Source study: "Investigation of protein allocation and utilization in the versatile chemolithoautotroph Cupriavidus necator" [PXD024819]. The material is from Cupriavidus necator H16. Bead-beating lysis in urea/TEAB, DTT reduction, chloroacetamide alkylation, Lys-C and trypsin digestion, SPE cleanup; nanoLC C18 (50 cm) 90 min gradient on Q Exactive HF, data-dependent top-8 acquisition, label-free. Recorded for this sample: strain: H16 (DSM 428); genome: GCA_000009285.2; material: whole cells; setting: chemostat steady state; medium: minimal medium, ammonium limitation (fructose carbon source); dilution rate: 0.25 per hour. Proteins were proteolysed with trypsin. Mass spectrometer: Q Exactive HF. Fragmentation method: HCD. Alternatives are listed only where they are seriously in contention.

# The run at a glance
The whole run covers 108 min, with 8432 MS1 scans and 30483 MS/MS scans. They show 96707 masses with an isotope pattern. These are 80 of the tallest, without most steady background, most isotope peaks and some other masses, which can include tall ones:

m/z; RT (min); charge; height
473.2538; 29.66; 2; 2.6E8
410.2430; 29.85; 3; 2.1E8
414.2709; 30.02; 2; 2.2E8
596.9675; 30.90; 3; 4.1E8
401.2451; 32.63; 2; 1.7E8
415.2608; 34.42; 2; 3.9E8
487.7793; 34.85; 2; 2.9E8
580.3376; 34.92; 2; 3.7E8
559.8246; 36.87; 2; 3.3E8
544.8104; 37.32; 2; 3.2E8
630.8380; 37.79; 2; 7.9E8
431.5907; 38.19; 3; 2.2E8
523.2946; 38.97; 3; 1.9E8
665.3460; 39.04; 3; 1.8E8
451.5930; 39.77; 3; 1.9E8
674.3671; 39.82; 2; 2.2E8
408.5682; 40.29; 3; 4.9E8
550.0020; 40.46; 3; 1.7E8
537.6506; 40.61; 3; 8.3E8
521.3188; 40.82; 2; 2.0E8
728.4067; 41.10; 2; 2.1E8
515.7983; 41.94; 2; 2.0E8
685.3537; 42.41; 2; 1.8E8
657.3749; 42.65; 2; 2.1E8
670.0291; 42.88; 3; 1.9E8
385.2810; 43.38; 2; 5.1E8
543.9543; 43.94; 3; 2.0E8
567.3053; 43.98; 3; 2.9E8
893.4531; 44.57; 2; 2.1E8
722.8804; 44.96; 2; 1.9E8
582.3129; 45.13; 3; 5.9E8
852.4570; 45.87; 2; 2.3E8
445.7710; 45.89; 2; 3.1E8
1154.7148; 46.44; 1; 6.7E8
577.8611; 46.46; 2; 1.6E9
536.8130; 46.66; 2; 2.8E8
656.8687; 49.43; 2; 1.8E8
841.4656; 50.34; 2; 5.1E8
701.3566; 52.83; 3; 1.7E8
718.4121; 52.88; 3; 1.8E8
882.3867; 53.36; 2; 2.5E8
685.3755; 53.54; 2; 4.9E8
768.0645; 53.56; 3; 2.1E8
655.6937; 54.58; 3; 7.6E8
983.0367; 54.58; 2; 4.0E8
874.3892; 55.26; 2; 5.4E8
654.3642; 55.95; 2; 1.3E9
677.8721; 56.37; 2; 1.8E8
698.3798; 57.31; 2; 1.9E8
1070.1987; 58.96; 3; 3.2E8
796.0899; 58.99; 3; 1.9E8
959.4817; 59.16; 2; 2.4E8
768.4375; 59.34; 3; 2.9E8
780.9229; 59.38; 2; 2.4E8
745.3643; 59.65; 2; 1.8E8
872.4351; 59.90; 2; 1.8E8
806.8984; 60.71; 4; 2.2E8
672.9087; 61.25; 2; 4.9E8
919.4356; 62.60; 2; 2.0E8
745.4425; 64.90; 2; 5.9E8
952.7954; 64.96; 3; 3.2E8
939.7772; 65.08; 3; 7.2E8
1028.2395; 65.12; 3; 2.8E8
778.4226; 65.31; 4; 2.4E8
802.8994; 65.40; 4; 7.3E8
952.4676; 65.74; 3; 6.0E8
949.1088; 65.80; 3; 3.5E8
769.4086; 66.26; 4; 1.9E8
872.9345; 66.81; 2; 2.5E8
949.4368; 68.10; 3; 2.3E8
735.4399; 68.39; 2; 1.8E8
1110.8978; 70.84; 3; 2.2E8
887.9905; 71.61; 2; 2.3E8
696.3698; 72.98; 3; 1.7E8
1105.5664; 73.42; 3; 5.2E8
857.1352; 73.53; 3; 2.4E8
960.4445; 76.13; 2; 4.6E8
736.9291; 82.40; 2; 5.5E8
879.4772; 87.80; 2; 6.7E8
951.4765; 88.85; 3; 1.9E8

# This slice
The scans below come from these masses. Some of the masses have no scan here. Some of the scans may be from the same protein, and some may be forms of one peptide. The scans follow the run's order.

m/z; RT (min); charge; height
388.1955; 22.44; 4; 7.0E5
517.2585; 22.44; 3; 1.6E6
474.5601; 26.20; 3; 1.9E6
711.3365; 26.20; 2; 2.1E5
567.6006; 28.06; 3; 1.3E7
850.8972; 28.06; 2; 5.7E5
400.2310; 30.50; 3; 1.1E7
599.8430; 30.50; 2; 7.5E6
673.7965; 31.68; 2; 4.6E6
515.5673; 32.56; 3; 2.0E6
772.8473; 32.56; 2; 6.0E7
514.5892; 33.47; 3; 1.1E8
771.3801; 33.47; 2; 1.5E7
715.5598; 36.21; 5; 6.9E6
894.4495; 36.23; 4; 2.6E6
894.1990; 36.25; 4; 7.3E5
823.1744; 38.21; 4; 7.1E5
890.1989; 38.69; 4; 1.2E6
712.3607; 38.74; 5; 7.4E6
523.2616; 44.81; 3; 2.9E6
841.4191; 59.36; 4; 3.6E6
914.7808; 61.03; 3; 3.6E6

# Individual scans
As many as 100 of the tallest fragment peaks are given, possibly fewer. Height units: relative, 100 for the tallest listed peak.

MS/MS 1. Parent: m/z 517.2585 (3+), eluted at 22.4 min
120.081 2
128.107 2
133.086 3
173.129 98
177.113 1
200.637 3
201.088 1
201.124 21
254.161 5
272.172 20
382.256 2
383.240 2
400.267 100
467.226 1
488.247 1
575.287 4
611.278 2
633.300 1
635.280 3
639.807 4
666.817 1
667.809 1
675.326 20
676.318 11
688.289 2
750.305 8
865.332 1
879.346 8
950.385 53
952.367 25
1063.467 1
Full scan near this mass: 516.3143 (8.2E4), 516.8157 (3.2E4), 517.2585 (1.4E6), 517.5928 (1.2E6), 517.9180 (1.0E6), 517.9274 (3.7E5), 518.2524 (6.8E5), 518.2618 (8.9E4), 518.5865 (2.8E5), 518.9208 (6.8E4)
Fragment matches: y3 +PRK at 400.267; y3^2+ at 200.637; y9^2+ at 575.287; y10^2+ +E at 639.807; y11^2+ +A at 675.326; y12^3+ +L at 488.247; b2 +SL at 201.124; y3-H2O at 382.256; y3-NH3 at 383.240; y11-NH3^2+ at 666.817; a2 at 173.129; int(AE) at 201.088; int(PR) at 254.161; immonium F at 120.081
Candidates:
  SLAEDRSEFDPRK (confidence 0.90)
Protein: Fructose-bisphosphate aldolase, plasmid (cbbAP, Q59101)

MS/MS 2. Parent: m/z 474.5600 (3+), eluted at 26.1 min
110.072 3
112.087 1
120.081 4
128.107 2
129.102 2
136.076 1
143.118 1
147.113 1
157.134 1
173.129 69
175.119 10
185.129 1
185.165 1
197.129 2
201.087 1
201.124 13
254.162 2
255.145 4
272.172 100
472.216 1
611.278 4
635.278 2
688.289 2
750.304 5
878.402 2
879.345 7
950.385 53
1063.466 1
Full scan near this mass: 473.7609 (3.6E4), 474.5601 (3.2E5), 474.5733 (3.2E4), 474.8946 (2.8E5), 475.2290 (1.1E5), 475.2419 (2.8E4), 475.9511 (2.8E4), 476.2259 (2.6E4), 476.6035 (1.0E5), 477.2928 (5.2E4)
Relative to scan 1, this peptide measures about 128.10 Da lighter. The peaks in common include scan 1's b2. Shifted by that mass, divided by the ion's charge: scan 1's y3 to 272.172 (y2 here), y11^2+ to 611.278 (y10^2+ here).
Fragment matches: y1 +R at 175.119; y2 +P at 272.172; y10^2+ at 611.278; b2 +SL at 201.124; y2-H2O at 254.162; y2-NH3 at 255.145; a2 at 173.129; int(LA-CO) at 157.134; int(LA) at 185.129; int(AE) at 201.087; int(AEDR) at 472.216; immonium R-NH3 at 112.087; immonium F at 120.081
Candidates:
  SLAEDRSEFDPR (confidence 0.90)
Protein: Fructose-bisphosphate aldolase, plasmid (cbbAP, Q59101)

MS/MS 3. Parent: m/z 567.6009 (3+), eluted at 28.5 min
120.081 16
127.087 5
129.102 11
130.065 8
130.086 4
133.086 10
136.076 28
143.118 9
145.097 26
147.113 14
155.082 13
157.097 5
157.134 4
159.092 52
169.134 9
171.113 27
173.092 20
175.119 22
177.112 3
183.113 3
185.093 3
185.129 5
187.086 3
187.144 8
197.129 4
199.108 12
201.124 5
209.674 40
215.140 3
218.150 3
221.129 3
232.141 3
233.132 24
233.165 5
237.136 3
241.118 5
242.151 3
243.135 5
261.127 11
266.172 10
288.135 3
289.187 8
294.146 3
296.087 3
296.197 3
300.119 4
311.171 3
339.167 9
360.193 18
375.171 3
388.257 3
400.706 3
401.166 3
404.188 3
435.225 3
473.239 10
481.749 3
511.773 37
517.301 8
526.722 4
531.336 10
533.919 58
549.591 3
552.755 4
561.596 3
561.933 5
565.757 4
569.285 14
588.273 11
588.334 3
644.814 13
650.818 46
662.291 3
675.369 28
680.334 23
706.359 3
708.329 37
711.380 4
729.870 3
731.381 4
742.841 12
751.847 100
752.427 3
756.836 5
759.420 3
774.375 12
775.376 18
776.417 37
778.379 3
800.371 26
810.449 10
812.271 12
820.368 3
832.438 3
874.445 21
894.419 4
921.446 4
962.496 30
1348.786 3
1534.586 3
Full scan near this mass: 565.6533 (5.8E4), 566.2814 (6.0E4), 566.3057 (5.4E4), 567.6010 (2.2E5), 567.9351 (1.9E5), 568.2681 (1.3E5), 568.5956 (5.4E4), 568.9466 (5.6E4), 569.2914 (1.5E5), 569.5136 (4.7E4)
Fragment matches: y1 +R at 175.119; y4 +VTR at 531.336; y4^2+ at 266.172; y8^2+ at 511.773; y9^2+ +D at 569.285; y10^2+ +Y at 650.818; y11^2+ +D at 708.329; y12^2+ +S at 751.847; y13^2+ +P at 800.371; y13^3+ at 533.919; b2 +TP at 199.108; b4 +SD at 401.166; y12-H2O^2+ at 742.841; a2 at 171.113; p-H2O^3+ at 561.596; int(PSD) at 300.119; immonium Y at 136.076; p-H2O^3+ M+1 at 561.933
Candidates:
  TPSDYDYNVDVTRR (confidence 0.99)
Protein: Fructose-bisphosphate aldolase, plasmid (cbbAP, Q59101)
Likely interfering peptide: TAWTSAEVAAK [z=2] - y1 at 147.113; b2 at 173.092; y2 at 218.150; y3 at 289.187; y4 at 388.257; y5 at 517.301; y6 at 588.334; y7 at 675.369; y8 at 776.417; y9 at 962.496

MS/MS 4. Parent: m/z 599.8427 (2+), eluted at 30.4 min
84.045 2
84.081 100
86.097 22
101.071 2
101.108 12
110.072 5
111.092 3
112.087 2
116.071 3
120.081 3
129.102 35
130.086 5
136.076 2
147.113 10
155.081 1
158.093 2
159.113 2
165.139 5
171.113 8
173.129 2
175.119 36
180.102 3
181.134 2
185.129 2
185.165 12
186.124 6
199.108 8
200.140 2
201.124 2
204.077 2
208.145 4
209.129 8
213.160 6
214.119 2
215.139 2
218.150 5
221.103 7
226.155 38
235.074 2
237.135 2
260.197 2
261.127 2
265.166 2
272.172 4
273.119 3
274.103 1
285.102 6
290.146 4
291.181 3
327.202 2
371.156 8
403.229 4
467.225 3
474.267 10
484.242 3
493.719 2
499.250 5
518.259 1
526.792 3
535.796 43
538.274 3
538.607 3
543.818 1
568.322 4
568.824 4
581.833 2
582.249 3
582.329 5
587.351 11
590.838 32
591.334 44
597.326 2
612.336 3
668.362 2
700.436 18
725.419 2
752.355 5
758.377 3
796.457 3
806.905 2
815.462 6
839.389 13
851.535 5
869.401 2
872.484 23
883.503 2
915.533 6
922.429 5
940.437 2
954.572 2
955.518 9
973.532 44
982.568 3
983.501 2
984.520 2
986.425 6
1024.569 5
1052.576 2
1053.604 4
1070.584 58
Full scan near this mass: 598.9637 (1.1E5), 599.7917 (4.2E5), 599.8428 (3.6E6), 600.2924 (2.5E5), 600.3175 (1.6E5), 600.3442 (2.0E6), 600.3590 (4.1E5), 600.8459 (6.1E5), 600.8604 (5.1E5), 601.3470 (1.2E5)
Fragment matches: y1 +R at 175.119; y2 +D at 290.146; y3 +I at 403.229; y4 +A at 474.267; y5 +L at 587.351; y6 +I at 700.436; y7 +D at 815.462; y8 +G at 872.484; y9 +T at 973.532; y10 +P at 1070.584; y10^2+ at 535.796; b2 +KP at 226.155; b3 +T at 327.202; b5 +GD at 499.250; b6 +I at 612.336; b7 +L at 725.419; b8 +A at 796.457; b10 +ID at 1024.569; y1-NH3 at 158.093; y2-NH3 at 273.119; y9-H2O at 955.518; y10-H2O at 1052.576; y10-H2O^2+ at 526.792; b2-H2O at 208.145; b2-NH3 at 209.129; a1 at 101.108; p-H2O^2+ at 590.838; p-NH3^2+ at 591.334; int(PT-CO) at 171.113; int(LA) at 185.129; int(PT) at 199.108; int(TGD) at 274.103; int(PTGD) at 371.156; int(PTGDI) at 484.242; int(PTGDIL) at 597.326; immonium K-NH3 at 84.081; immonium L/I at 86.097; immonium R-NH3 at 112.087
Candidates:
  KPTGDILAIDR (confidence 0.99)
Protein: Fructose-bisphosphate aldolase, plasmid (cbbAP, Q59101)

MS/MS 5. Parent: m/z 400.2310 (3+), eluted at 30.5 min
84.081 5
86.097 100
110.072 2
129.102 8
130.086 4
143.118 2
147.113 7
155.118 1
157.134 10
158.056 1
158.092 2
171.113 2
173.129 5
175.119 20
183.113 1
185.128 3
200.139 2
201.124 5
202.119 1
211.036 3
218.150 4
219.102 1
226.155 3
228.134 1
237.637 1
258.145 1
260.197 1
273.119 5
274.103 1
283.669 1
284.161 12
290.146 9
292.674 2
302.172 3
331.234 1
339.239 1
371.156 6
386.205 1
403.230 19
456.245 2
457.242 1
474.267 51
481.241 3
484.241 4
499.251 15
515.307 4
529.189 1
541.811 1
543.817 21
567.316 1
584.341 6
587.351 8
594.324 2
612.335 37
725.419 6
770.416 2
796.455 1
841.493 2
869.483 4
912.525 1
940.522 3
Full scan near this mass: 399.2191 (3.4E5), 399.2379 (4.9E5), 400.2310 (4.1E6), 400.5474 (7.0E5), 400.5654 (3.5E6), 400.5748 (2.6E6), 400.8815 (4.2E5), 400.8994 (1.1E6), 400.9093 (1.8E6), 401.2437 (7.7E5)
Same neutral mass as scan 4, at another charge and at about the same time. Shared peaks include scan 4's b6, b7, b8, y1, y2, y3, y4 and y5.
Fragment matches: y1 +R at 175.119; y2 +D at 290.146; y3 +I at 403.230; y3^2+ at 202.119; y4 +A at 474.267; y4^2+ at 237.637; y5 +L at 587.351; b2 +KP at 226.155; b5 +TGD at 499.251; b6 +I at 612.335; b7 +L at 725.419; b8 +A at 796.455; y1-NH3 at 158.092; y2-NH3 at 273.119; y3-NH3 at 386.205; y4-NH3 at 457.242; b5-H2O at 481.241; b6-H2O at 594.324; a6 at 584.341; int(LA-CO) at 157.134; int(LA) at 185.128; int(TGD) at 274.103; int(PTGD) at 371.156; int(PTGDI) at 484.241; immonium K-NH3 at 84.081; immonium L/I at 86.097
Candidates:
  KPTGDILAIDR (confidence 0.99)
Protein: Fructose-bisphosphate aldolase, plasmid (cbbAP, Q59101)

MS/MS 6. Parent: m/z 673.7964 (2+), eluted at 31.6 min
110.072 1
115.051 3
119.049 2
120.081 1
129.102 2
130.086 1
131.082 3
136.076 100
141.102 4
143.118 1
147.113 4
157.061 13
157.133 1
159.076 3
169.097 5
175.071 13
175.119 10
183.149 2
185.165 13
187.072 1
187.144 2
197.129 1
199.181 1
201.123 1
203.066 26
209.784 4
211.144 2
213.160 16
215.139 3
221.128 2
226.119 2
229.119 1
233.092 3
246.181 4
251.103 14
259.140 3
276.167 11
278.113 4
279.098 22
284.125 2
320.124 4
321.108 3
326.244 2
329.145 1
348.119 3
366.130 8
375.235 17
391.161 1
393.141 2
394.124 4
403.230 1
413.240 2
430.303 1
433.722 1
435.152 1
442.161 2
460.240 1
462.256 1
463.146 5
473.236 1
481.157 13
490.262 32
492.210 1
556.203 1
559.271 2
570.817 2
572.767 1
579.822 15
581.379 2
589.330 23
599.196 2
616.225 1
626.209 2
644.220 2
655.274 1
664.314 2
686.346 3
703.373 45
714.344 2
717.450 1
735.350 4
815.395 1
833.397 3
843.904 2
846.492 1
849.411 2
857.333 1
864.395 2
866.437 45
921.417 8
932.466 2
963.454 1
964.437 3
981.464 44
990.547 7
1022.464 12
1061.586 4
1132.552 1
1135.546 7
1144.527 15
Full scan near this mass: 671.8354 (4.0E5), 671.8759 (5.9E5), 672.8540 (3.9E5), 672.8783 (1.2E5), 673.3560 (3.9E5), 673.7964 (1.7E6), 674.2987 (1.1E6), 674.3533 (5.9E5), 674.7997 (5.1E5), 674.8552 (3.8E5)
Fragment matches: y1 +R at 175.119; y2 +T at 276.167; y3 +V at 375.235; y4 +D at 490.262; y5 +V at 589.330; y6 +N at 703.373; y7 +Y at 866.437; y7^2+ at 433.722; y8 +D at 981.464; y9 +Y at 1144.527; y9^2+ at 572.767; b2 +SD at 203.066; b3 +Y at 366.130; b4 +D at 481.157; b5 +Y at 644.220; b7 +NV at 857.333; y2-NH3 at 259.140; y4-NH3 at 473.236; y6-NH3 at 686.346; y7-NH3 at 849.411; y8-H2O at 963.454; y8-NH3 at 964.437; b3-H2O at 348.119; b4-H2O at 463.146; b5-H2O at 626.209; a2 at 175.071; a5 at 616.225; int(VT) at 201.123; int(DY-CO) at 251.103; int(YN) at 278.113; int(DY) at 279.098; int(NVD) at 329.145; int(DYN) at 393.141; int(DYD) at 394.124; int(YDY) at 442.161; int(DYNV) at 492.210; int(YDYN) at 556.203; immonium Y at 136.076
Candidates:
  SDYDYNVDVTR (confidence 0.99)
Protein: Fructose-bisphosphate aldolase, plasmid (cbbAP, Q59101)

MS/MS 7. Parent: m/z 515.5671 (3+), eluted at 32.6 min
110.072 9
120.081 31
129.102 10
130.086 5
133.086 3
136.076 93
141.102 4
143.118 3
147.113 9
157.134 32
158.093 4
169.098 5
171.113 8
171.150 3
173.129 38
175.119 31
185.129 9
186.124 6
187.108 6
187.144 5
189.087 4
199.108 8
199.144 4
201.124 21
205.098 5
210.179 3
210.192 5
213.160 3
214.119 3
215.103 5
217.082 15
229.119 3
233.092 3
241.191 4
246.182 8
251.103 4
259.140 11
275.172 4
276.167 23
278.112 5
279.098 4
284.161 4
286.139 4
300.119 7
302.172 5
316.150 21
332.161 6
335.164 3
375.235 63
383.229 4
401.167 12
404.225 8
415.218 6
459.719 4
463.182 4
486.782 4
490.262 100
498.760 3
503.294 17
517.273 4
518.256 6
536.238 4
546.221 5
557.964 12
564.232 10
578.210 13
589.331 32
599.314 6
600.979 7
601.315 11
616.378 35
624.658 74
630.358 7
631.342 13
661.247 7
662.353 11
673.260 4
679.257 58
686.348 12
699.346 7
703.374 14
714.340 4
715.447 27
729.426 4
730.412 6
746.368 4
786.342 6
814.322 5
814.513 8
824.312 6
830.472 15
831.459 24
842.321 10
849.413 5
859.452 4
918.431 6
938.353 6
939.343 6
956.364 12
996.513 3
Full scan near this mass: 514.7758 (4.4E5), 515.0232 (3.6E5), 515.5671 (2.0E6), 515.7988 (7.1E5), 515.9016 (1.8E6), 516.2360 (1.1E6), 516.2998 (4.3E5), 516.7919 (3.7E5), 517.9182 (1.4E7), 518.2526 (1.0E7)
Against scan 3, this peptide measures about 156.10 Da lighter. Shared peaks include scan 3's b2, b4 and y1. Shifted by that mass: that scan's y4 to 375.235 (y3 here).
Fragment matches: y1 +R at 175.119; y2 +T at 276.167; y3 +V at 375.235; y4 +D at 490.262; y5 +V at 589.331; y6 +N at 703.374; b2 +TP at 199.108; b3 +S at 286.139; b4 +D at 401.167; b5 +Y at 564.232; b6 +D at 679.257; b7 +Y at 842.321; b8 +N at 956.364; y1-NH3 at 158.093; y2-NH3 at 259.140; y6-NH3 at 686.348; y7-NH3 at 849.413; b5-H2O at 546.221; b6-H2O at 661.247; b7-H2O at 824.312; b8-H2O at 938.353; b8-NH3 at 939.343; a2 at 171.113; a5 at 536.238; a7 at 814.322; int(VT-CO) at 173.129; int(NV-CO) at 186.124; int(VD-CO) at 187.108; int(VT) at 201.124; int(NV) at 214.119; int(VD) at 215.103; int(DY-CO) at 251.103; int(YN) at 278.112; int(DY) at 279.098; int(PSD) at 300.119; int(DVT) at 316.150; int(VDVT) at 415.218; int(PSDY) at 463.182; int(PSDYD) at 578.210; immonium Y at 136.076
Candidates:
  TPSDYDYNVDVTR (confidence 0.99)
Protein: Fructose-bisphosphate aldolase, plasmid (cbbAP, Q59101)

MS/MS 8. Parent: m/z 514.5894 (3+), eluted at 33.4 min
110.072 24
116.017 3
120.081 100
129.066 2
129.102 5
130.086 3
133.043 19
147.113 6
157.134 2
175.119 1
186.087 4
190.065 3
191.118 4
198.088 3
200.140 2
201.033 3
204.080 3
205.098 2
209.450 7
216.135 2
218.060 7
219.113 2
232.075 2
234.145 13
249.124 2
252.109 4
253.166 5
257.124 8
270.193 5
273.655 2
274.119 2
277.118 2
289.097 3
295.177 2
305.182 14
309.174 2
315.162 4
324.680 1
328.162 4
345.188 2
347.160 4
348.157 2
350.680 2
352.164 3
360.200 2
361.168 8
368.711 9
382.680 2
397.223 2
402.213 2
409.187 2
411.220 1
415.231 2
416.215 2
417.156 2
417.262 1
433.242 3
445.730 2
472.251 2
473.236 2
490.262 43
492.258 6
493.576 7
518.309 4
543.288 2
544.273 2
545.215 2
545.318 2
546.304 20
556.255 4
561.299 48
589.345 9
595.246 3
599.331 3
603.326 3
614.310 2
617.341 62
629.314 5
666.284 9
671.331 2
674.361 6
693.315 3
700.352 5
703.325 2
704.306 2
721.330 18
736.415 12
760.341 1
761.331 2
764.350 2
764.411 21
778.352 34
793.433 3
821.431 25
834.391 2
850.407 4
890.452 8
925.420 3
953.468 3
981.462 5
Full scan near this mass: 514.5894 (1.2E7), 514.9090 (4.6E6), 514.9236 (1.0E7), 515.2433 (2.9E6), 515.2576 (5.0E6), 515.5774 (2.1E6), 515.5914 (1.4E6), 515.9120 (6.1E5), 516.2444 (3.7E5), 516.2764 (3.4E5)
Fragment matches: y1 +K at 147.113; y2 +S at 234.145; y3 +A at 305.182; y4 +Q at 433.242; y5 +G at 490.262; y6 +A at 561.299; y7 +C(cam) at 721.330; y7^2+ at 361.168; y8 +G at 778.352; y9 +F at 925.420; b2 +LR at 270.193; b3 +F at 417.262; b4 +E at 546.304; b4^2+ at 273.655; b5 +A at 617.341; b5^2+ at 309.174; b6 +F at 764.411; b7 +G at 821.431; b7^2+ at 411.220; b8 +C(cam) at 981.462; y1-H2O at 129.102; y1-NH3 at 130.086; y2-H2O at 216.135; y4-H2O at 415.231; y4-NH3 at 416.215; y5-H2O at 472.251; y5-NH3 at 473.236; y6-H2O at 543.288; y6-NH3 at 544.273; y7-H2O at 703.325; y7-NH3 at 704.306; y7-H2O^2+ at 352.164; y8-H2O at 760.341; y8-NH3 at 761.331; b2-NH3 at 253.166; b5-H2O at 599.331; b7-H2O^2+ at 402.213; a4 at 518.309; a5 at 589.345; a6 at 736.415; a7 at 793.433; a8 at 953.468; int(AG) at 129.066; int(GQ) at 186.087; int(GC(cam)-CO) at 190.065; int(AF-CO) at 191.118; int(C(cam)A-CO) at 204.080; int(FG) at 205.098; int(GC(cam)) at 218.060; int(AF) at 219.113; int(C(cam)A) at 232.075; int(FE-CO) at 249.124; int(AGQ) at 257.124; int(FE) at 277.118; int(GC(cam)A) at 289.097; int(AGQA) at 328.162; int(FEA) at 348.157; int(C(cam)AGQ) at 417.156; immonium F at 120.081; immonium C(cam) at 133.043
Candidates:
  LRFEAFGC(cam)AGQASK (confidence 0.99)
Protein: Fructose-bisphosphate aldolase, plasmid (cbbAP, Q59101)
Likely interfering peptide: HNLDDAIAHFSM(ox)R [z=3] - y1 at 175.119; b2 at 252.109; y3 at 409.187; y4 at 556.255; b5 at 595.246; b6 at 666.284; y5 at 693.315; y6 at 764.350; b8 at 850.407

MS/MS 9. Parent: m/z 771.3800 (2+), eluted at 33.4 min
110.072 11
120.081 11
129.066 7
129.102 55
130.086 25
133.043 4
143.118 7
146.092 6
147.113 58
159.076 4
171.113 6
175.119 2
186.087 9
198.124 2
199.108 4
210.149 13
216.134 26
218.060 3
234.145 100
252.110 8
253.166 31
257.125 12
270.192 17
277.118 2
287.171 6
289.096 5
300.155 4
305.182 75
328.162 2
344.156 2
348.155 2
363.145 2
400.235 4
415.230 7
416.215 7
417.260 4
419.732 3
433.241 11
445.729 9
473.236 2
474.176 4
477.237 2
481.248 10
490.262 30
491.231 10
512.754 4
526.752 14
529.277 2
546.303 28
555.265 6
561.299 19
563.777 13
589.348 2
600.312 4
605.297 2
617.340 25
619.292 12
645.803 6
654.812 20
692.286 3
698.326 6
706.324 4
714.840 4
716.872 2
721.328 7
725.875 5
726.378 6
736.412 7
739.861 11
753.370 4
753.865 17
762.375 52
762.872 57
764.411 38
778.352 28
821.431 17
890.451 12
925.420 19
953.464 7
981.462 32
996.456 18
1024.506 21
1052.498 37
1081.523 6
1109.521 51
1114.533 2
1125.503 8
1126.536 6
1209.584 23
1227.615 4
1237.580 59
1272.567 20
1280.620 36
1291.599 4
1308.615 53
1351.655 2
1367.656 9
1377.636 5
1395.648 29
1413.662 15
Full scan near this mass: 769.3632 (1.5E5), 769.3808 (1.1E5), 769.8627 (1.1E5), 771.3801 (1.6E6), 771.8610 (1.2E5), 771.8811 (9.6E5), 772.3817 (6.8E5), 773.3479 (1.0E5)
Same neutral mass as scan 8, in a different charge state and at about the same time. Recurring here: scan 8's y2, y3, y4, y5, y6, y7, y8 and y9.
Fragment matches: y1 +K at 147.113; y2 +S at 234.145; y3 +A at 305.182; y4 +Q at 433.241; y5 +G at 490.262; y6 +A at 561.299; y7 +C(cam) at 721.328; y8 +G at 778.352; y9 +F at 925.420; y10 +A at 996.456; y11 +E at 1125.503; y12 +F at 1272.567; y13^2+ +R at 714.840; b2 +LR at 270.192; b3 +F at 417.260; b4 +E at 546.303; b5 +A at 617.340; b6 +F at 764.411; b7 +G at 821.431; b8 +C(cam) at 981.462; b8^2+ at 491.231; b9 +A at 1052.498; b9^2+ at 526.752; b10 +G at 1109.521; b10^2+ at 555.265; b11 +Q at 1237.580; b11^2+ at 619.292; b12 +A at 1308.615; b12^2+ at 654.812; b13 +S at 1395.648; b13^2+ at 698.326; y1-H2O at 129.102; y1-NH3 at 130.086; y2-H2O at 216.134; y3-H2O at 287.171; y4-H2O at 415.230; y4-NH3 at 416.215; y5-NH3 at 473.236; y13-NH3^2+ at 706.324; b2-NH3 at 253.166; b3-NH3 at 400.235; b4-NH3 at 529.277; b5-NH3 at 600.312; b12-NH3 at 1291.599; b12-H2O^2+ at 645.803; b13-H2O at 1377.636; a5 at 589.348; a6 at 736.412; a8 at 953.464; a9 at 1024.506; a10 at 1081.523; a11 at 1209.584; a12 at 1280.620; a13 at 1367.656; p-H2O^2+ at 762.375; p-NH3^2+ at 762.872; int(AG) at 129.066; int(AS) at 159.076; int(GQ) at 186.087; int(GC(cam)) at 218.060; int(AGQ) at 257.125; int(FE) at 277.118; int(GC(cam)A) at 289.096; int(AGQA) at 328.162; int(GQAS) at 344.156; int(FEA) at 348.155; immonium F at 120.081; immonium C(cam) at 133.043
Candidates:
  LRFEAFGC(cam)AGQASK (confidence 0.99)
Protein: Fructose-bisphosphate aldolase, plasmid (cbbAP, Q59101)

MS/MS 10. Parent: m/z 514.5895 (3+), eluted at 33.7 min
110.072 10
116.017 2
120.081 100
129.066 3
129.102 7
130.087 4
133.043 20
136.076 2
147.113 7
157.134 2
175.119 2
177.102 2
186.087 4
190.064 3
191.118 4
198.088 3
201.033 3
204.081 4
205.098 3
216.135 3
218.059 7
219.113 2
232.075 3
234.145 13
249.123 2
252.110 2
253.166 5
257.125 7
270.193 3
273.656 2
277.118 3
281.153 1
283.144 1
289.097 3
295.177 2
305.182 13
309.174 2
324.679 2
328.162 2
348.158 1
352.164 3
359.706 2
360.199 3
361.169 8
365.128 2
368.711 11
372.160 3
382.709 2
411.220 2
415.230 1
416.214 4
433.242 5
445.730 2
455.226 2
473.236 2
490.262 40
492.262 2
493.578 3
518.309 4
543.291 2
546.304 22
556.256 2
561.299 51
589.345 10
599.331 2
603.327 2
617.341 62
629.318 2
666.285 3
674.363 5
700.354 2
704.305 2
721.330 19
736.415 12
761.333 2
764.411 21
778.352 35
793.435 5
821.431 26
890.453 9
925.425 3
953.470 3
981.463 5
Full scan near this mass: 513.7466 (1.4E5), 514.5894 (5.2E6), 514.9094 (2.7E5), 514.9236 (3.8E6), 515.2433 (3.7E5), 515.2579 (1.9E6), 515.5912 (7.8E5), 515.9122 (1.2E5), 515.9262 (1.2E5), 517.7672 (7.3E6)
Same precursor as scan 8 and at about the same time. The peaks in common include scan 8's y3, y4, y5, y6, y7, y7^2+, y8 and y9.
Fragment matches: y1 +K at 147.113; y2 +S at 234.145; y3 +A at 305.182; y4 +Q at 433.242; y5 +G at 490.262; y6 +A at 561.299; y6^2+ at 281.153; y7 +C(cam) at 721.330; y7^2+ at 361.169; y8 +G at 778.352; y9 +F at 925.425; b2 +LR at 270.193; b4 +FE at 546.304; b4^2+ at 273.656; b5 +A at 617.341; b5^2+ at 309.174; b6 +F at 764.411; b6^2+ at 382.709; b7 +G at 821.431; b7^2+ at 411.220; b8 +C(cam) at 981.463; y1-H2O at 129.102; y1-NH3 at 130.087; y2-H2O at 216.135; y4-H2O at 415.230; y4-NH3 at 416.214; y5-NH3 at 473.236; y6-H2O at 543.291; y7-NH3 at 704.305; y7-H2O^2+ at 352.164; b2-NH3 at 253.166; b5-H2O at 599.331; a4 at 518.309; a5 at 589.345; a6 at 736.415; a7 at 793.435; a8 at 953.470; int(AG) at 129.066; int(FG-CO) at 177.102; int(GQ) at 186.087; int(GC(cam)-CO) at 190.064; int(AF-CO) at 191.118; int(C(cam)A-CO) at 204.081; int(FG) at 205.098; int(GC(cam)) at 218.059; int(AF) at 219.113; int(C(cam)A) at 232.075; int(FE-CO) at 249.123; int(AGQ) at 257.125; int(FE) at 277.118; int(GC(cam)A) at 289.097; int(AGQA) at 328.162; int(FEA) at 348.158; int(FGC(cam)) at 365.128; immonium F at 120.081; immonium C(cam) at 133.043
Candidates:
  LRFEAFGC(cam)AGQASK (confidence 0.99)
Protein: Fructose-bisphosphate aldolase, plasmid (cbbAP, Q59101)

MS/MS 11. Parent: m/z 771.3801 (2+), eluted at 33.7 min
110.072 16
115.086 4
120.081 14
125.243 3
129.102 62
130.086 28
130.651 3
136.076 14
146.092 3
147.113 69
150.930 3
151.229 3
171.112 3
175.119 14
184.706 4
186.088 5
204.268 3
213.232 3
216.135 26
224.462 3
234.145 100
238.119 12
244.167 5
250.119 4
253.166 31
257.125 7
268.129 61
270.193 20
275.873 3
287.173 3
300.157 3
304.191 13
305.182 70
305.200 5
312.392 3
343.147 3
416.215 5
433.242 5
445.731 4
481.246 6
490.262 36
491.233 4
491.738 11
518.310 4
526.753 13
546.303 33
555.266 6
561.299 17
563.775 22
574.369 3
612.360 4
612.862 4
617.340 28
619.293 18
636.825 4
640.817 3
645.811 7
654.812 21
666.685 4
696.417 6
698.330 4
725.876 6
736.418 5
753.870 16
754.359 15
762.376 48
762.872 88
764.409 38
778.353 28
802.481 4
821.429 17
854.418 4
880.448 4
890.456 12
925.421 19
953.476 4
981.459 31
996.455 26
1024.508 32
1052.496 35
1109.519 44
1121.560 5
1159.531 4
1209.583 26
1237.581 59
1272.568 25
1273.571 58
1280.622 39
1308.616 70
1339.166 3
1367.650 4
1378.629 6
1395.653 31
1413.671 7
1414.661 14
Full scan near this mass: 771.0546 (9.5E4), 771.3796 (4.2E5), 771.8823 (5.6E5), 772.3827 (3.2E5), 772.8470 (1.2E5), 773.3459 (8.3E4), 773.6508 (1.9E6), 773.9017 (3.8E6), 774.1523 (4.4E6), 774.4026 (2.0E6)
Same precursor as scan 9 and at about the same time. Shared peaks include that scan's y3, y4, y5, y6, y8, y9, y10 and y12.
Fragment matches: y1 +K at 147.113; y2 +S at 234.145; y3 +A at 305.182; y4 +Q at 433.242; y5 +G at 490.262; y6 +A at 561.299; y8 +GC(cam) at 778.353; y9 +F at 925.421; y10 +A at 996.455; y12 +FE at 1272.568; b2 +LR at 270.193; b4 +FE at 546.303; b5 +A at 617.340; b6 +F at 764.409; b7 +G at 821.429; b8 +C(cam) at 981.459; b8^2+ at 491.233; b9 +A at 1052.496; b9^2+ at 526.753; b10 +G at 1109.519; b10^2+ at 555.266; b11 +Q at 1237.581; b11^2+ at 619.293; b12 +A at 1308.616; b12^2+ at 654.812; b13 +S at 1395.653; b13^2+ at 698.330; y1-H2O at 129.102; y1-NH3 at 130.086; y2-H2O at 216.135; y3-H2O at 287.173; y4-NH3 at 416.215; b2-NH3 at 253.166; b12-H2O^2+ at 645.811; b13-NH3 at 1378.629; a4 at 518.310; a6 at 736.418; a9 at 1024.508; a11 at 1209.583; a12 at 1280.622; a13 at 1367.650; p-H2O^2+ at 762.376; p-NH3^2+ at 762.872; int(GQ) at 186.088; int(AGQ) at 257.125; immonium F at 120.081
Candidates:
  LRFEAFGC(cam)AGQASK (confidence 0.99)
Protein: Fructose-bisphosphate aldolase, plasmid (cbbAP, Q59101)

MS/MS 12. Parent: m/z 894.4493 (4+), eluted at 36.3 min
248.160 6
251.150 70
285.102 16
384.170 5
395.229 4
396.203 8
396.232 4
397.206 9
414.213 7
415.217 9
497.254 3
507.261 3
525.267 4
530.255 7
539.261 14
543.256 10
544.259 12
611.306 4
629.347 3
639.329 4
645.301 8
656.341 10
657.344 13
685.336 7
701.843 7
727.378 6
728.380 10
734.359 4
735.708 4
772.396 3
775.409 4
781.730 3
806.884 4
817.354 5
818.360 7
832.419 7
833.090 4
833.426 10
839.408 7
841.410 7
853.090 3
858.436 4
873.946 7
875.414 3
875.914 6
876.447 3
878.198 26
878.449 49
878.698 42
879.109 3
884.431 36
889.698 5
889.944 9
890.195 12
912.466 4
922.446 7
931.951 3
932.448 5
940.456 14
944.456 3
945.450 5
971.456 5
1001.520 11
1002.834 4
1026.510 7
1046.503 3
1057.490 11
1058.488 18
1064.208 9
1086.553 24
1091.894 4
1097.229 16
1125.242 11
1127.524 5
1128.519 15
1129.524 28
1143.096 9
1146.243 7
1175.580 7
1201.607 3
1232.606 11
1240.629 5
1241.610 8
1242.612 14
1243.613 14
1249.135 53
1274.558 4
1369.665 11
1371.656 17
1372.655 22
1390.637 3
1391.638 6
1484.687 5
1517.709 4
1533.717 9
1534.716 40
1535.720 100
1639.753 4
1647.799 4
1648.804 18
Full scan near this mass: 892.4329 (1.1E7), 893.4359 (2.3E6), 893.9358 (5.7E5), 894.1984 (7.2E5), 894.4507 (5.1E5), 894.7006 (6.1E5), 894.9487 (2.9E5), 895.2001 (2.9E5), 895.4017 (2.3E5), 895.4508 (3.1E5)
Fragment matches: y6 at 734.359; y7 +V at 833.426; y9 +PA at 1001.520; y11 +SS at 1175.580; y12 +G at 1232.606; y13 +H at 1369.665; y13^2+ at 685.336; y14 +D at 1484.687; y15^2+ +Q at 806.884; y16^2+ +H at 875.414; y17^2+ +L at 931.951; y20^2+ +PIV at 1086.553; y21^2+ +I at 1143.096; y23^2+ +PD at 1249.135; y23^3+ at 833.090; y25^3+ +TH at 912.466; y28^3+ +AAE at 1002.834; y29^3+ +A at 1026.510; y30^3+ +L at 1064.208; y31^3+ +V at 1097.229; y32^3+ +M(ox) at 1146.243; b2 +HM(ox) at 285.102; b3 +V at 384.170; b4 +L at 497.254; b6 +AA at 639.329; b8 +AE at 839.408; b9 +T at 940.456; b10^2+ +H at 539.261; b12^2+ +PD at 645.301; b13^2+ +I at 701.843; b20^3+ at 735.708; b23^2+ +HGS at 1243.613; y23-NH3^2+ at 1240.629; b8-CH4SO at 775.409; b9-H2O at 922.446; b10-H2O^2+ at 530.255; p-CH4SO^4+ at 878.198; p-H2O^4+ at 889.698; p-NH3^4+ at 889.944; y16^2+ M+1 at 875.914; p-CH4SO^4+ M+1 at 878.449; p-CH4SO^4+ M+2 at 878.698; p-NH3^4+ M+1 at 890.195; y17^2+ M+1 at 932.448
Candidates:
  HM(ox)VLAAAETHPDIPIVLHQDHGSSPAVC(cam)QASIR at M+1 (confidence 0.99)
Protein: Fructose-bisphosphate aldolase, plasmid (cbbAP, Q59101)

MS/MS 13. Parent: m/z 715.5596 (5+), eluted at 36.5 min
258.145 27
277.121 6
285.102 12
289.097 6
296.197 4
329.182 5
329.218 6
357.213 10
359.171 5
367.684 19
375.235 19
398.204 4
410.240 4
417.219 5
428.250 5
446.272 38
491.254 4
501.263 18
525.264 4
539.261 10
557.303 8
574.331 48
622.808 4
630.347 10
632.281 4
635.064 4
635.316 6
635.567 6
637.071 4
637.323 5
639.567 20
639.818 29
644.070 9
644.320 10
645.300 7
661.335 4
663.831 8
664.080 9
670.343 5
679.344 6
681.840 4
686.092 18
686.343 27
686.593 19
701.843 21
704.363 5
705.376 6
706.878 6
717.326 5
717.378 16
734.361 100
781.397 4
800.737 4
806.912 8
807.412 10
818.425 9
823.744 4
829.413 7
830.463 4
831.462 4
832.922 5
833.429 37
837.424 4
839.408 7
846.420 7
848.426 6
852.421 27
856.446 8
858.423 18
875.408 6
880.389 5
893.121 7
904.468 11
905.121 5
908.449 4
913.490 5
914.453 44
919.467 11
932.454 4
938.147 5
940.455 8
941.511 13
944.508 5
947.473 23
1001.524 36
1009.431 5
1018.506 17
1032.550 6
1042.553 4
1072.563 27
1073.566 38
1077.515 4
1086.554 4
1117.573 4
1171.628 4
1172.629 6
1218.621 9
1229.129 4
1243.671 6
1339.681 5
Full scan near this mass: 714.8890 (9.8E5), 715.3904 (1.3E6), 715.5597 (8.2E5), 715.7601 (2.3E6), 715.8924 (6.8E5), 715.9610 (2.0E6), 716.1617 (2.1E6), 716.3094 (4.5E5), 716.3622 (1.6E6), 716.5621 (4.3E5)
Fragment matches: y3 +SIR at 375.235; y4 +A at 446.272; y5 +Q at 574.331; y6 +C(cam) at 734.361; y6^2+ at 367.684; y7 +V at 833.429; y7^2+ at 417.219; y8 +A at 904.468; y9 +P at 1001.524; y9^2+ at 501.263; y16^2+ at 875.408; y20^2+ at 1086.554; y22^3+ +DI at 800.737; b2 +HM(ox) at 285.102; b8 at 839.408; b9 +T at 940.455; b10 +H at 1077.515; b10^2+ at 539.261; b12^2+ +PD at 645.300; b13^2+ +I at 701.843; b15^2+ +PI at 806.912; b16^2+ +V at 856.446; b21^3+ at 781.397; b23^3+ +GS at 829.413; b24^3+ +S at 858.423; b26^3+ +PA at 914.453; b27^3+ +V at 947.473; y5-NH3 at 557.303; y6-NH3^2+ at 359.171; int(C(cam)Q) at 289.097; b15^2+ M+1 at 807.412
Candidates:
  HM(ox)VLAAAETHPDIPIVLHQDHGSSPAVC(cam)QASIR (confidence 0.99)
Protein: Fructose-bisphosphate aldolase, plasmid (cbbAP, Q59101)
Likely interfering peptide: LVTVAEGATLEEAK [z=2] - y8 at 818.425; y10 at 1018.506; y11 at 1117.573; y12 at 1218.621

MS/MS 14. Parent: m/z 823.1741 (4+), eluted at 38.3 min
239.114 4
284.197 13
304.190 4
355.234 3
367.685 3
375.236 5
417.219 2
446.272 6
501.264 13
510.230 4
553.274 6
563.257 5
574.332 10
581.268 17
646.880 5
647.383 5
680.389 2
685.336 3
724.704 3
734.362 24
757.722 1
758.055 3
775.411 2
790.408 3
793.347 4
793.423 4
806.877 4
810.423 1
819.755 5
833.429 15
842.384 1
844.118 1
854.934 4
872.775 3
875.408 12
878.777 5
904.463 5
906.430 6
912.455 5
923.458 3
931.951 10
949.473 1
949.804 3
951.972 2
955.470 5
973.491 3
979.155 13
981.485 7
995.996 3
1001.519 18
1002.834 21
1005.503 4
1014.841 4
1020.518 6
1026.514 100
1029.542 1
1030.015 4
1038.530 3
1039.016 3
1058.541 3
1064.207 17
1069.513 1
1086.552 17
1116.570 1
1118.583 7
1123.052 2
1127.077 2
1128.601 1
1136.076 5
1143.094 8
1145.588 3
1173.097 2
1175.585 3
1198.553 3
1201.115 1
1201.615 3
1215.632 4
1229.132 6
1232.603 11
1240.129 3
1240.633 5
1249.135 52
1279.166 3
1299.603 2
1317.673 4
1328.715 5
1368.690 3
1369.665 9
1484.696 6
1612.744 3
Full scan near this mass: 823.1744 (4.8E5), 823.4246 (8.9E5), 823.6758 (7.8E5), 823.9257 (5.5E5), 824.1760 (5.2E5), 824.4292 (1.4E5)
Compared with scan 13, the neutral mass is about 284.09 Da lighter. The peaks in common include scan 13's y6^2+, y7, y7^2+, y8, y9, y9^2+, y16^2+ and y20^2+. Shifted by that mass, divided by the ion's charge: that scan's b10 to 793.423 (b8 here), b26^3+ to 819.755 (b24^3+ here).
Fragment matches: y3 +SIR at 375.236; y4 +A at 446.272; y5 +Q at 574.332; y6 +C(cam) at 734.362; y6^2+ at 367.685; y7 +V at 833.429; y7^2+ at 417.219; y8 +A at 904.463; y9 +P at 1001.519; y9^2+ at 501.264; y11 +SS at 1175.585; y12 +G at 1232.603; y13 +H at 1369.665; y13^2+ at 685.336; y14 +D at 1484.696; y15 +Q at 1612.744; y15^2+ at 806.877; y16^2+ +H at 875.408; y17^2+ +L at 931.951; y18^2+ +V at 981.485; y20^2+ +PI at 1086.552; y20^3+ at 724.704; y21^2+ +I at 1143.094; y23^2+ +PD at 1249.135; y24^2+ +H at 1317.673; y24^3+ at 878.777; y25^3+ +T at 912.455; y26^3+ +E at 955.470; y27^3+ +A at 979.155; y28^3+ +A at 1002.834; y29^3+ +A at 1026.514; y30^3+ +L at 1064.207; b3 +VLA at 284.197; b4 +A at 355.234; b8 at 793.423; b10 +PD at 1005.503; b11 +I at 1118.583; b12 +P at 1215.632; b13 +I at 1328.715; b19^2+ at 1029.542; b24^2+ at 1229.132; b24^3+ at 819.755; y23-H2O^2+ at 1240.129; y23-NH3^2+ at 1240.633; b8-H2O at 775.411; b22-H2O^2+ at 1136.076; int(TH) at 239.114
Candidates:
  VLAAAETHPDIPIVLHQDHGSSPAVC(cam)QASIR (confidence 0.99)
Protein: Fructose-bisphosphate aldolase, plasmid (cbbAP, Q59101)

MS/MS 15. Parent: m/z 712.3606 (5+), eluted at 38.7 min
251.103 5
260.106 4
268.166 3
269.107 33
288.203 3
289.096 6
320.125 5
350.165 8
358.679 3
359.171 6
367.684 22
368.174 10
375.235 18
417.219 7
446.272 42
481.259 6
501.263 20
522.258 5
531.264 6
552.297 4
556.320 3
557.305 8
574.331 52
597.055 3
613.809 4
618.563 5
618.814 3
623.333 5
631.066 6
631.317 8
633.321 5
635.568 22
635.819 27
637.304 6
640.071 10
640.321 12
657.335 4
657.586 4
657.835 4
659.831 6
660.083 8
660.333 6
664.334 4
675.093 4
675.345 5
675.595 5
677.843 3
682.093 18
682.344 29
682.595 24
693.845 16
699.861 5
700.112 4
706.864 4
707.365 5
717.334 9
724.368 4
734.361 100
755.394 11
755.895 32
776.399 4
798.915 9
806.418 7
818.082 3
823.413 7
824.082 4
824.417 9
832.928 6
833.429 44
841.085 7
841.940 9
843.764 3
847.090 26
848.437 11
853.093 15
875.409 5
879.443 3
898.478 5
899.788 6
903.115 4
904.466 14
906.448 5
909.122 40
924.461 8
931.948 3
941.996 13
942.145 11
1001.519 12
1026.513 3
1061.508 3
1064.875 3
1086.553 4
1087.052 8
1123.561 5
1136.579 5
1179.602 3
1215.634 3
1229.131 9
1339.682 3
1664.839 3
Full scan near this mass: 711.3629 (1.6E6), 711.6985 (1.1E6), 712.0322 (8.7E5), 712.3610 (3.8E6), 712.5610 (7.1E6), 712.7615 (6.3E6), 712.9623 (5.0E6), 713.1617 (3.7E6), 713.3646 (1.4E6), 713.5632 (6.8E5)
Compared with scan 13, the neutral mass is about 16.00 Da lighter. The peaks in common include that scan's y6^2+, y7, y7^2+, y8, y9, y9^2+, y16^2+ and y20^2+. Moved by the same mass, divided by the ion's charge: scan 13's b2 to 269.107, b8 to 823.413, b9 to 924.461, b10^2+ to 531.264, b12^2+ to 637.304.
Fragment matches: y2 +IR at 288.203; y3 +S at 375.235; y4 +A at 446.272; y5 +Q at 574.331; y6 +C(cam) at 734.361; y6^2+ at 367.684; y7 +V at 833.429; y7^2+ at 417.219; y8 +A at 904.466; y9 +P at 1001.519; y9^2+ at 501.263; y16^2+ at 875.409; y17^2+ +L at 931.948; y20^2+ +PIV at 1086.553; y29^3+ at 1026.513; b2 +HM at 269.107; b3 +V at 368.174; b4 +L at 481.259; b5 +A at 552.297; b6 +A at 623.333; b8 +AE at 823.413; b9 +T at 924.461; b10^2+ +H at 531.264; b12^2+ +PD at 637.304; b13^2+ +I at 693.845; b15^2+ +PI at 798.915; b23^3+ at 824.082; b24^3+ +S at 853.093; b26^3+ +PA at 909.122; b27^3+ +V at 942.145; y5-H2O at 556.320; y5-NH3 at 557.305; y6-NH3 at 717.334; y6-H2O^2+ at 358.679; y6-NH3^2+ at 359.171; b3-H2O at 350.165; b9-H2O at 906.448; b10-H2O^2+ at 522.258; int(VC(cam)) at 260.106; int(PAV) at 268.166; int(C(cam)Q) at 289.096; b23^3+ M+1 at 824.417; y20^2+ M+1 at 1087.052
Candidates:
  HMVLAAAETHPDIPIVLHQDHGSSPAVC(cam)QASIR (confidence 0.99)
Protein: Fructose-bisphosphate aldolase, plasmid (cbbAP, Q59101)

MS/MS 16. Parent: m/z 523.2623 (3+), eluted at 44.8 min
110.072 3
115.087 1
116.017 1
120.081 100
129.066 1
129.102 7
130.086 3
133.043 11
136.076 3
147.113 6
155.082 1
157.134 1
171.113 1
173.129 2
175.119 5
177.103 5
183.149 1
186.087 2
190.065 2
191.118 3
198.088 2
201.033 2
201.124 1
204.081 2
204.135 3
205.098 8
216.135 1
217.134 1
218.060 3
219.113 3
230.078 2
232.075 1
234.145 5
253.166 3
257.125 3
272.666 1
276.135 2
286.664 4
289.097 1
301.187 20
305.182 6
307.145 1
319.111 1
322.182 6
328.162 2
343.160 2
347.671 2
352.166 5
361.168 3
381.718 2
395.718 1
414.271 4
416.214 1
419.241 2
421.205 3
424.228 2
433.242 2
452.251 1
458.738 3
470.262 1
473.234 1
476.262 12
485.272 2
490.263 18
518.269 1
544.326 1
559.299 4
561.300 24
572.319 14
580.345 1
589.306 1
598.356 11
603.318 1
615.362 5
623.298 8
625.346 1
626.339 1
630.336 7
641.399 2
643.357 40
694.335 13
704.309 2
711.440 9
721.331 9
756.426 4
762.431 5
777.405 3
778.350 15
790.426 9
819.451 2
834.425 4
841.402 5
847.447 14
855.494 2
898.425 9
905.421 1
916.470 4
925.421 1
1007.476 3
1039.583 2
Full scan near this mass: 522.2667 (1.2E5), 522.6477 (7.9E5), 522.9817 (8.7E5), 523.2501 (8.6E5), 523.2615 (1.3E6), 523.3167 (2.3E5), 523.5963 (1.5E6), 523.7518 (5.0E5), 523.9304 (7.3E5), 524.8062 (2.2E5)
Relative to scan 10, this peptide measures about 26.02 Da heavier. The peaks in common include scan 10's y3, y4, y5, y6, y7, y7^2+, y8 and y9. Shifted by that mass, divided by the ion's charge: scan 10's b4 to 572.319, b4^2+ to 286.664, b5 to 643.357, b5^2+ to 322.182, b6 to 790.426.
Fragment matches: y1 +K at 147.113; y2 +S at 234.145; y3 +A at 305.182; y4 +Q at 433.242; y5 +G at 490.263; y6 +A at 561.300; y7 +C(cam) at 721.331; y7^2+ at 361.168; y8 +G at 778.350; y9 +F at 925.421; b4 at 572.319; b4^2+ at 286.664; b5 +A at 643.357; b5^2+ at 322.182; b6 +F at 790.426; b6^2+ at 395.718; b7 +G at 847.447; b7^2+ at 424.228; b8 +C(cam) at 1007.476; y1-H2O at 129.102; y1-NH3 at 130.086; y2-H2O at 216.135; y4-NH3 at 416.214; y5-NH3 at 473.234; y7-NH3 at 704.309; y7-H2O^2+ at 352.166; b5-H2O at 625.346; b11-H2O^2+ at 623.298; a4 at 544.326; a5 at 615.362; a6 at 762.431; a7 at 819.451; int(AG) at 129.066; int(FG-CO) at 177.103; int(GQ) at 186.087; int(GC(cam)-CO) at 190.065; int(AF-CO) at 191.118; int(C(cam)A-CO) at 204.081; int(FG) at 205.098; int(GC(cam)) at 218.060; int(AF) at 219.113; int(C(cam)A) at 232.075; int(AGQ) at 257.125; int(AFG) at 276.135; int(GC(cam)A) at 289.097; int(AGQA) at 328.162; immonium F at 120.081; immonium C(cam) at 133.043
Candidates:
  (+26)-LRFEAFGC(cam)AGQASK (confidence 0.75)
  other (confidence 0.25)
Protein: Fructose-bisphosphate aldolase, plasmid (cbbAP, Q59101), if the peptide is right

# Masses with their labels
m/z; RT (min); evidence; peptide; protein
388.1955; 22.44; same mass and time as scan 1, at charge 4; SLAEDRSEFDPRK; cbbAP
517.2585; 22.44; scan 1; SLAEDRSEFDPRK; cbbAP
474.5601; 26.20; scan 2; SLAEDRSEFDPR; cbbAP
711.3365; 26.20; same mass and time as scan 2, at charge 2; SLAEDRSEFDPR; cbbAP
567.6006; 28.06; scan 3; TPSDYDYNVDVTRR; cbbAP
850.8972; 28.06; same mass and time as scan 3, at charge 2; TPSDYDYNVDVTRR; cbbAP
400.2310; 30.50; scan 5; KPTGDILAIDR; cbbAP
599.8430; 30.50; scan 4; KPTGDILAIDR; cbbAP
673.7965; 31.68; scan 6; SDYDYNVDVTR; cbbAP
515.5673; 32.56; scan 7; TPSDYDYNVDVTR; cbbAP
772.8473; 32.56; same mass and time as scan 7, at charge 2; TPSDYDYNVDVTR; cbbAP
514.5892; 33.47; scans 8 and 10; LRFEAFGC(cam)AGQASK; cbbAP
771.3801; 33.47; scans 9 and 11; LRFEAFGC(cam)AGQASK; cbbAP
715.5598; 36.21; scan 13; HM(ox)VLAAAETHPDIPIVLHQDHGSSPAVC(cam)QASIR; cbbAP
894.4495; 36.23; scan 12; HM(ox)VLAAAETHPDIPIVLHQDHGSSPAVC(cam)QASIR at M+1; cbbAP
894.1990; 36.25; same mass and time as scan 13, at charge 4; HM(ox)VLAAAETHPDIPIVLHQDHGSSPAVC(cam)QASIR; cbbAP
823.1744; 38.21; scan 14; VLAAAETHPDIPIVLHQDHGSSPAVC(cam)QASIR; cbbAP
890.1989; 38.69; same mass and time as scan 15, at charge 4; HMVLAAAETHPDIPIVLHQDHGSSPAVC(cam)QASIR; cbbAP
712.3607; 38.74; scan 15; HMVLAAAETHPDIPIVLHQDHGSSPAVC(cam)QASIR; cbbAP
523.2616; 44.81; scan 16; (+26)-LRFEAFGC(cam)AGQASK (uncertain); cbbAP, if the peptide is right
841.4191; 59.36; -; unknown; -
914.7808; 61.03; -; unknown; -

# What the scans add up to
- Scans 1, 2, 3, 4, 5, 6, 7, 8, 9, 10, 11, 12, 13, 14 and 15: 9 peptides of Fructose-bisphosphate aldolase, plasmid (cbbAP, Q59101). These scans cover residues 64-96, 114-127, 206-216, 291-303 and 318-331 of its 345 residues. Scan 16 may belong here too.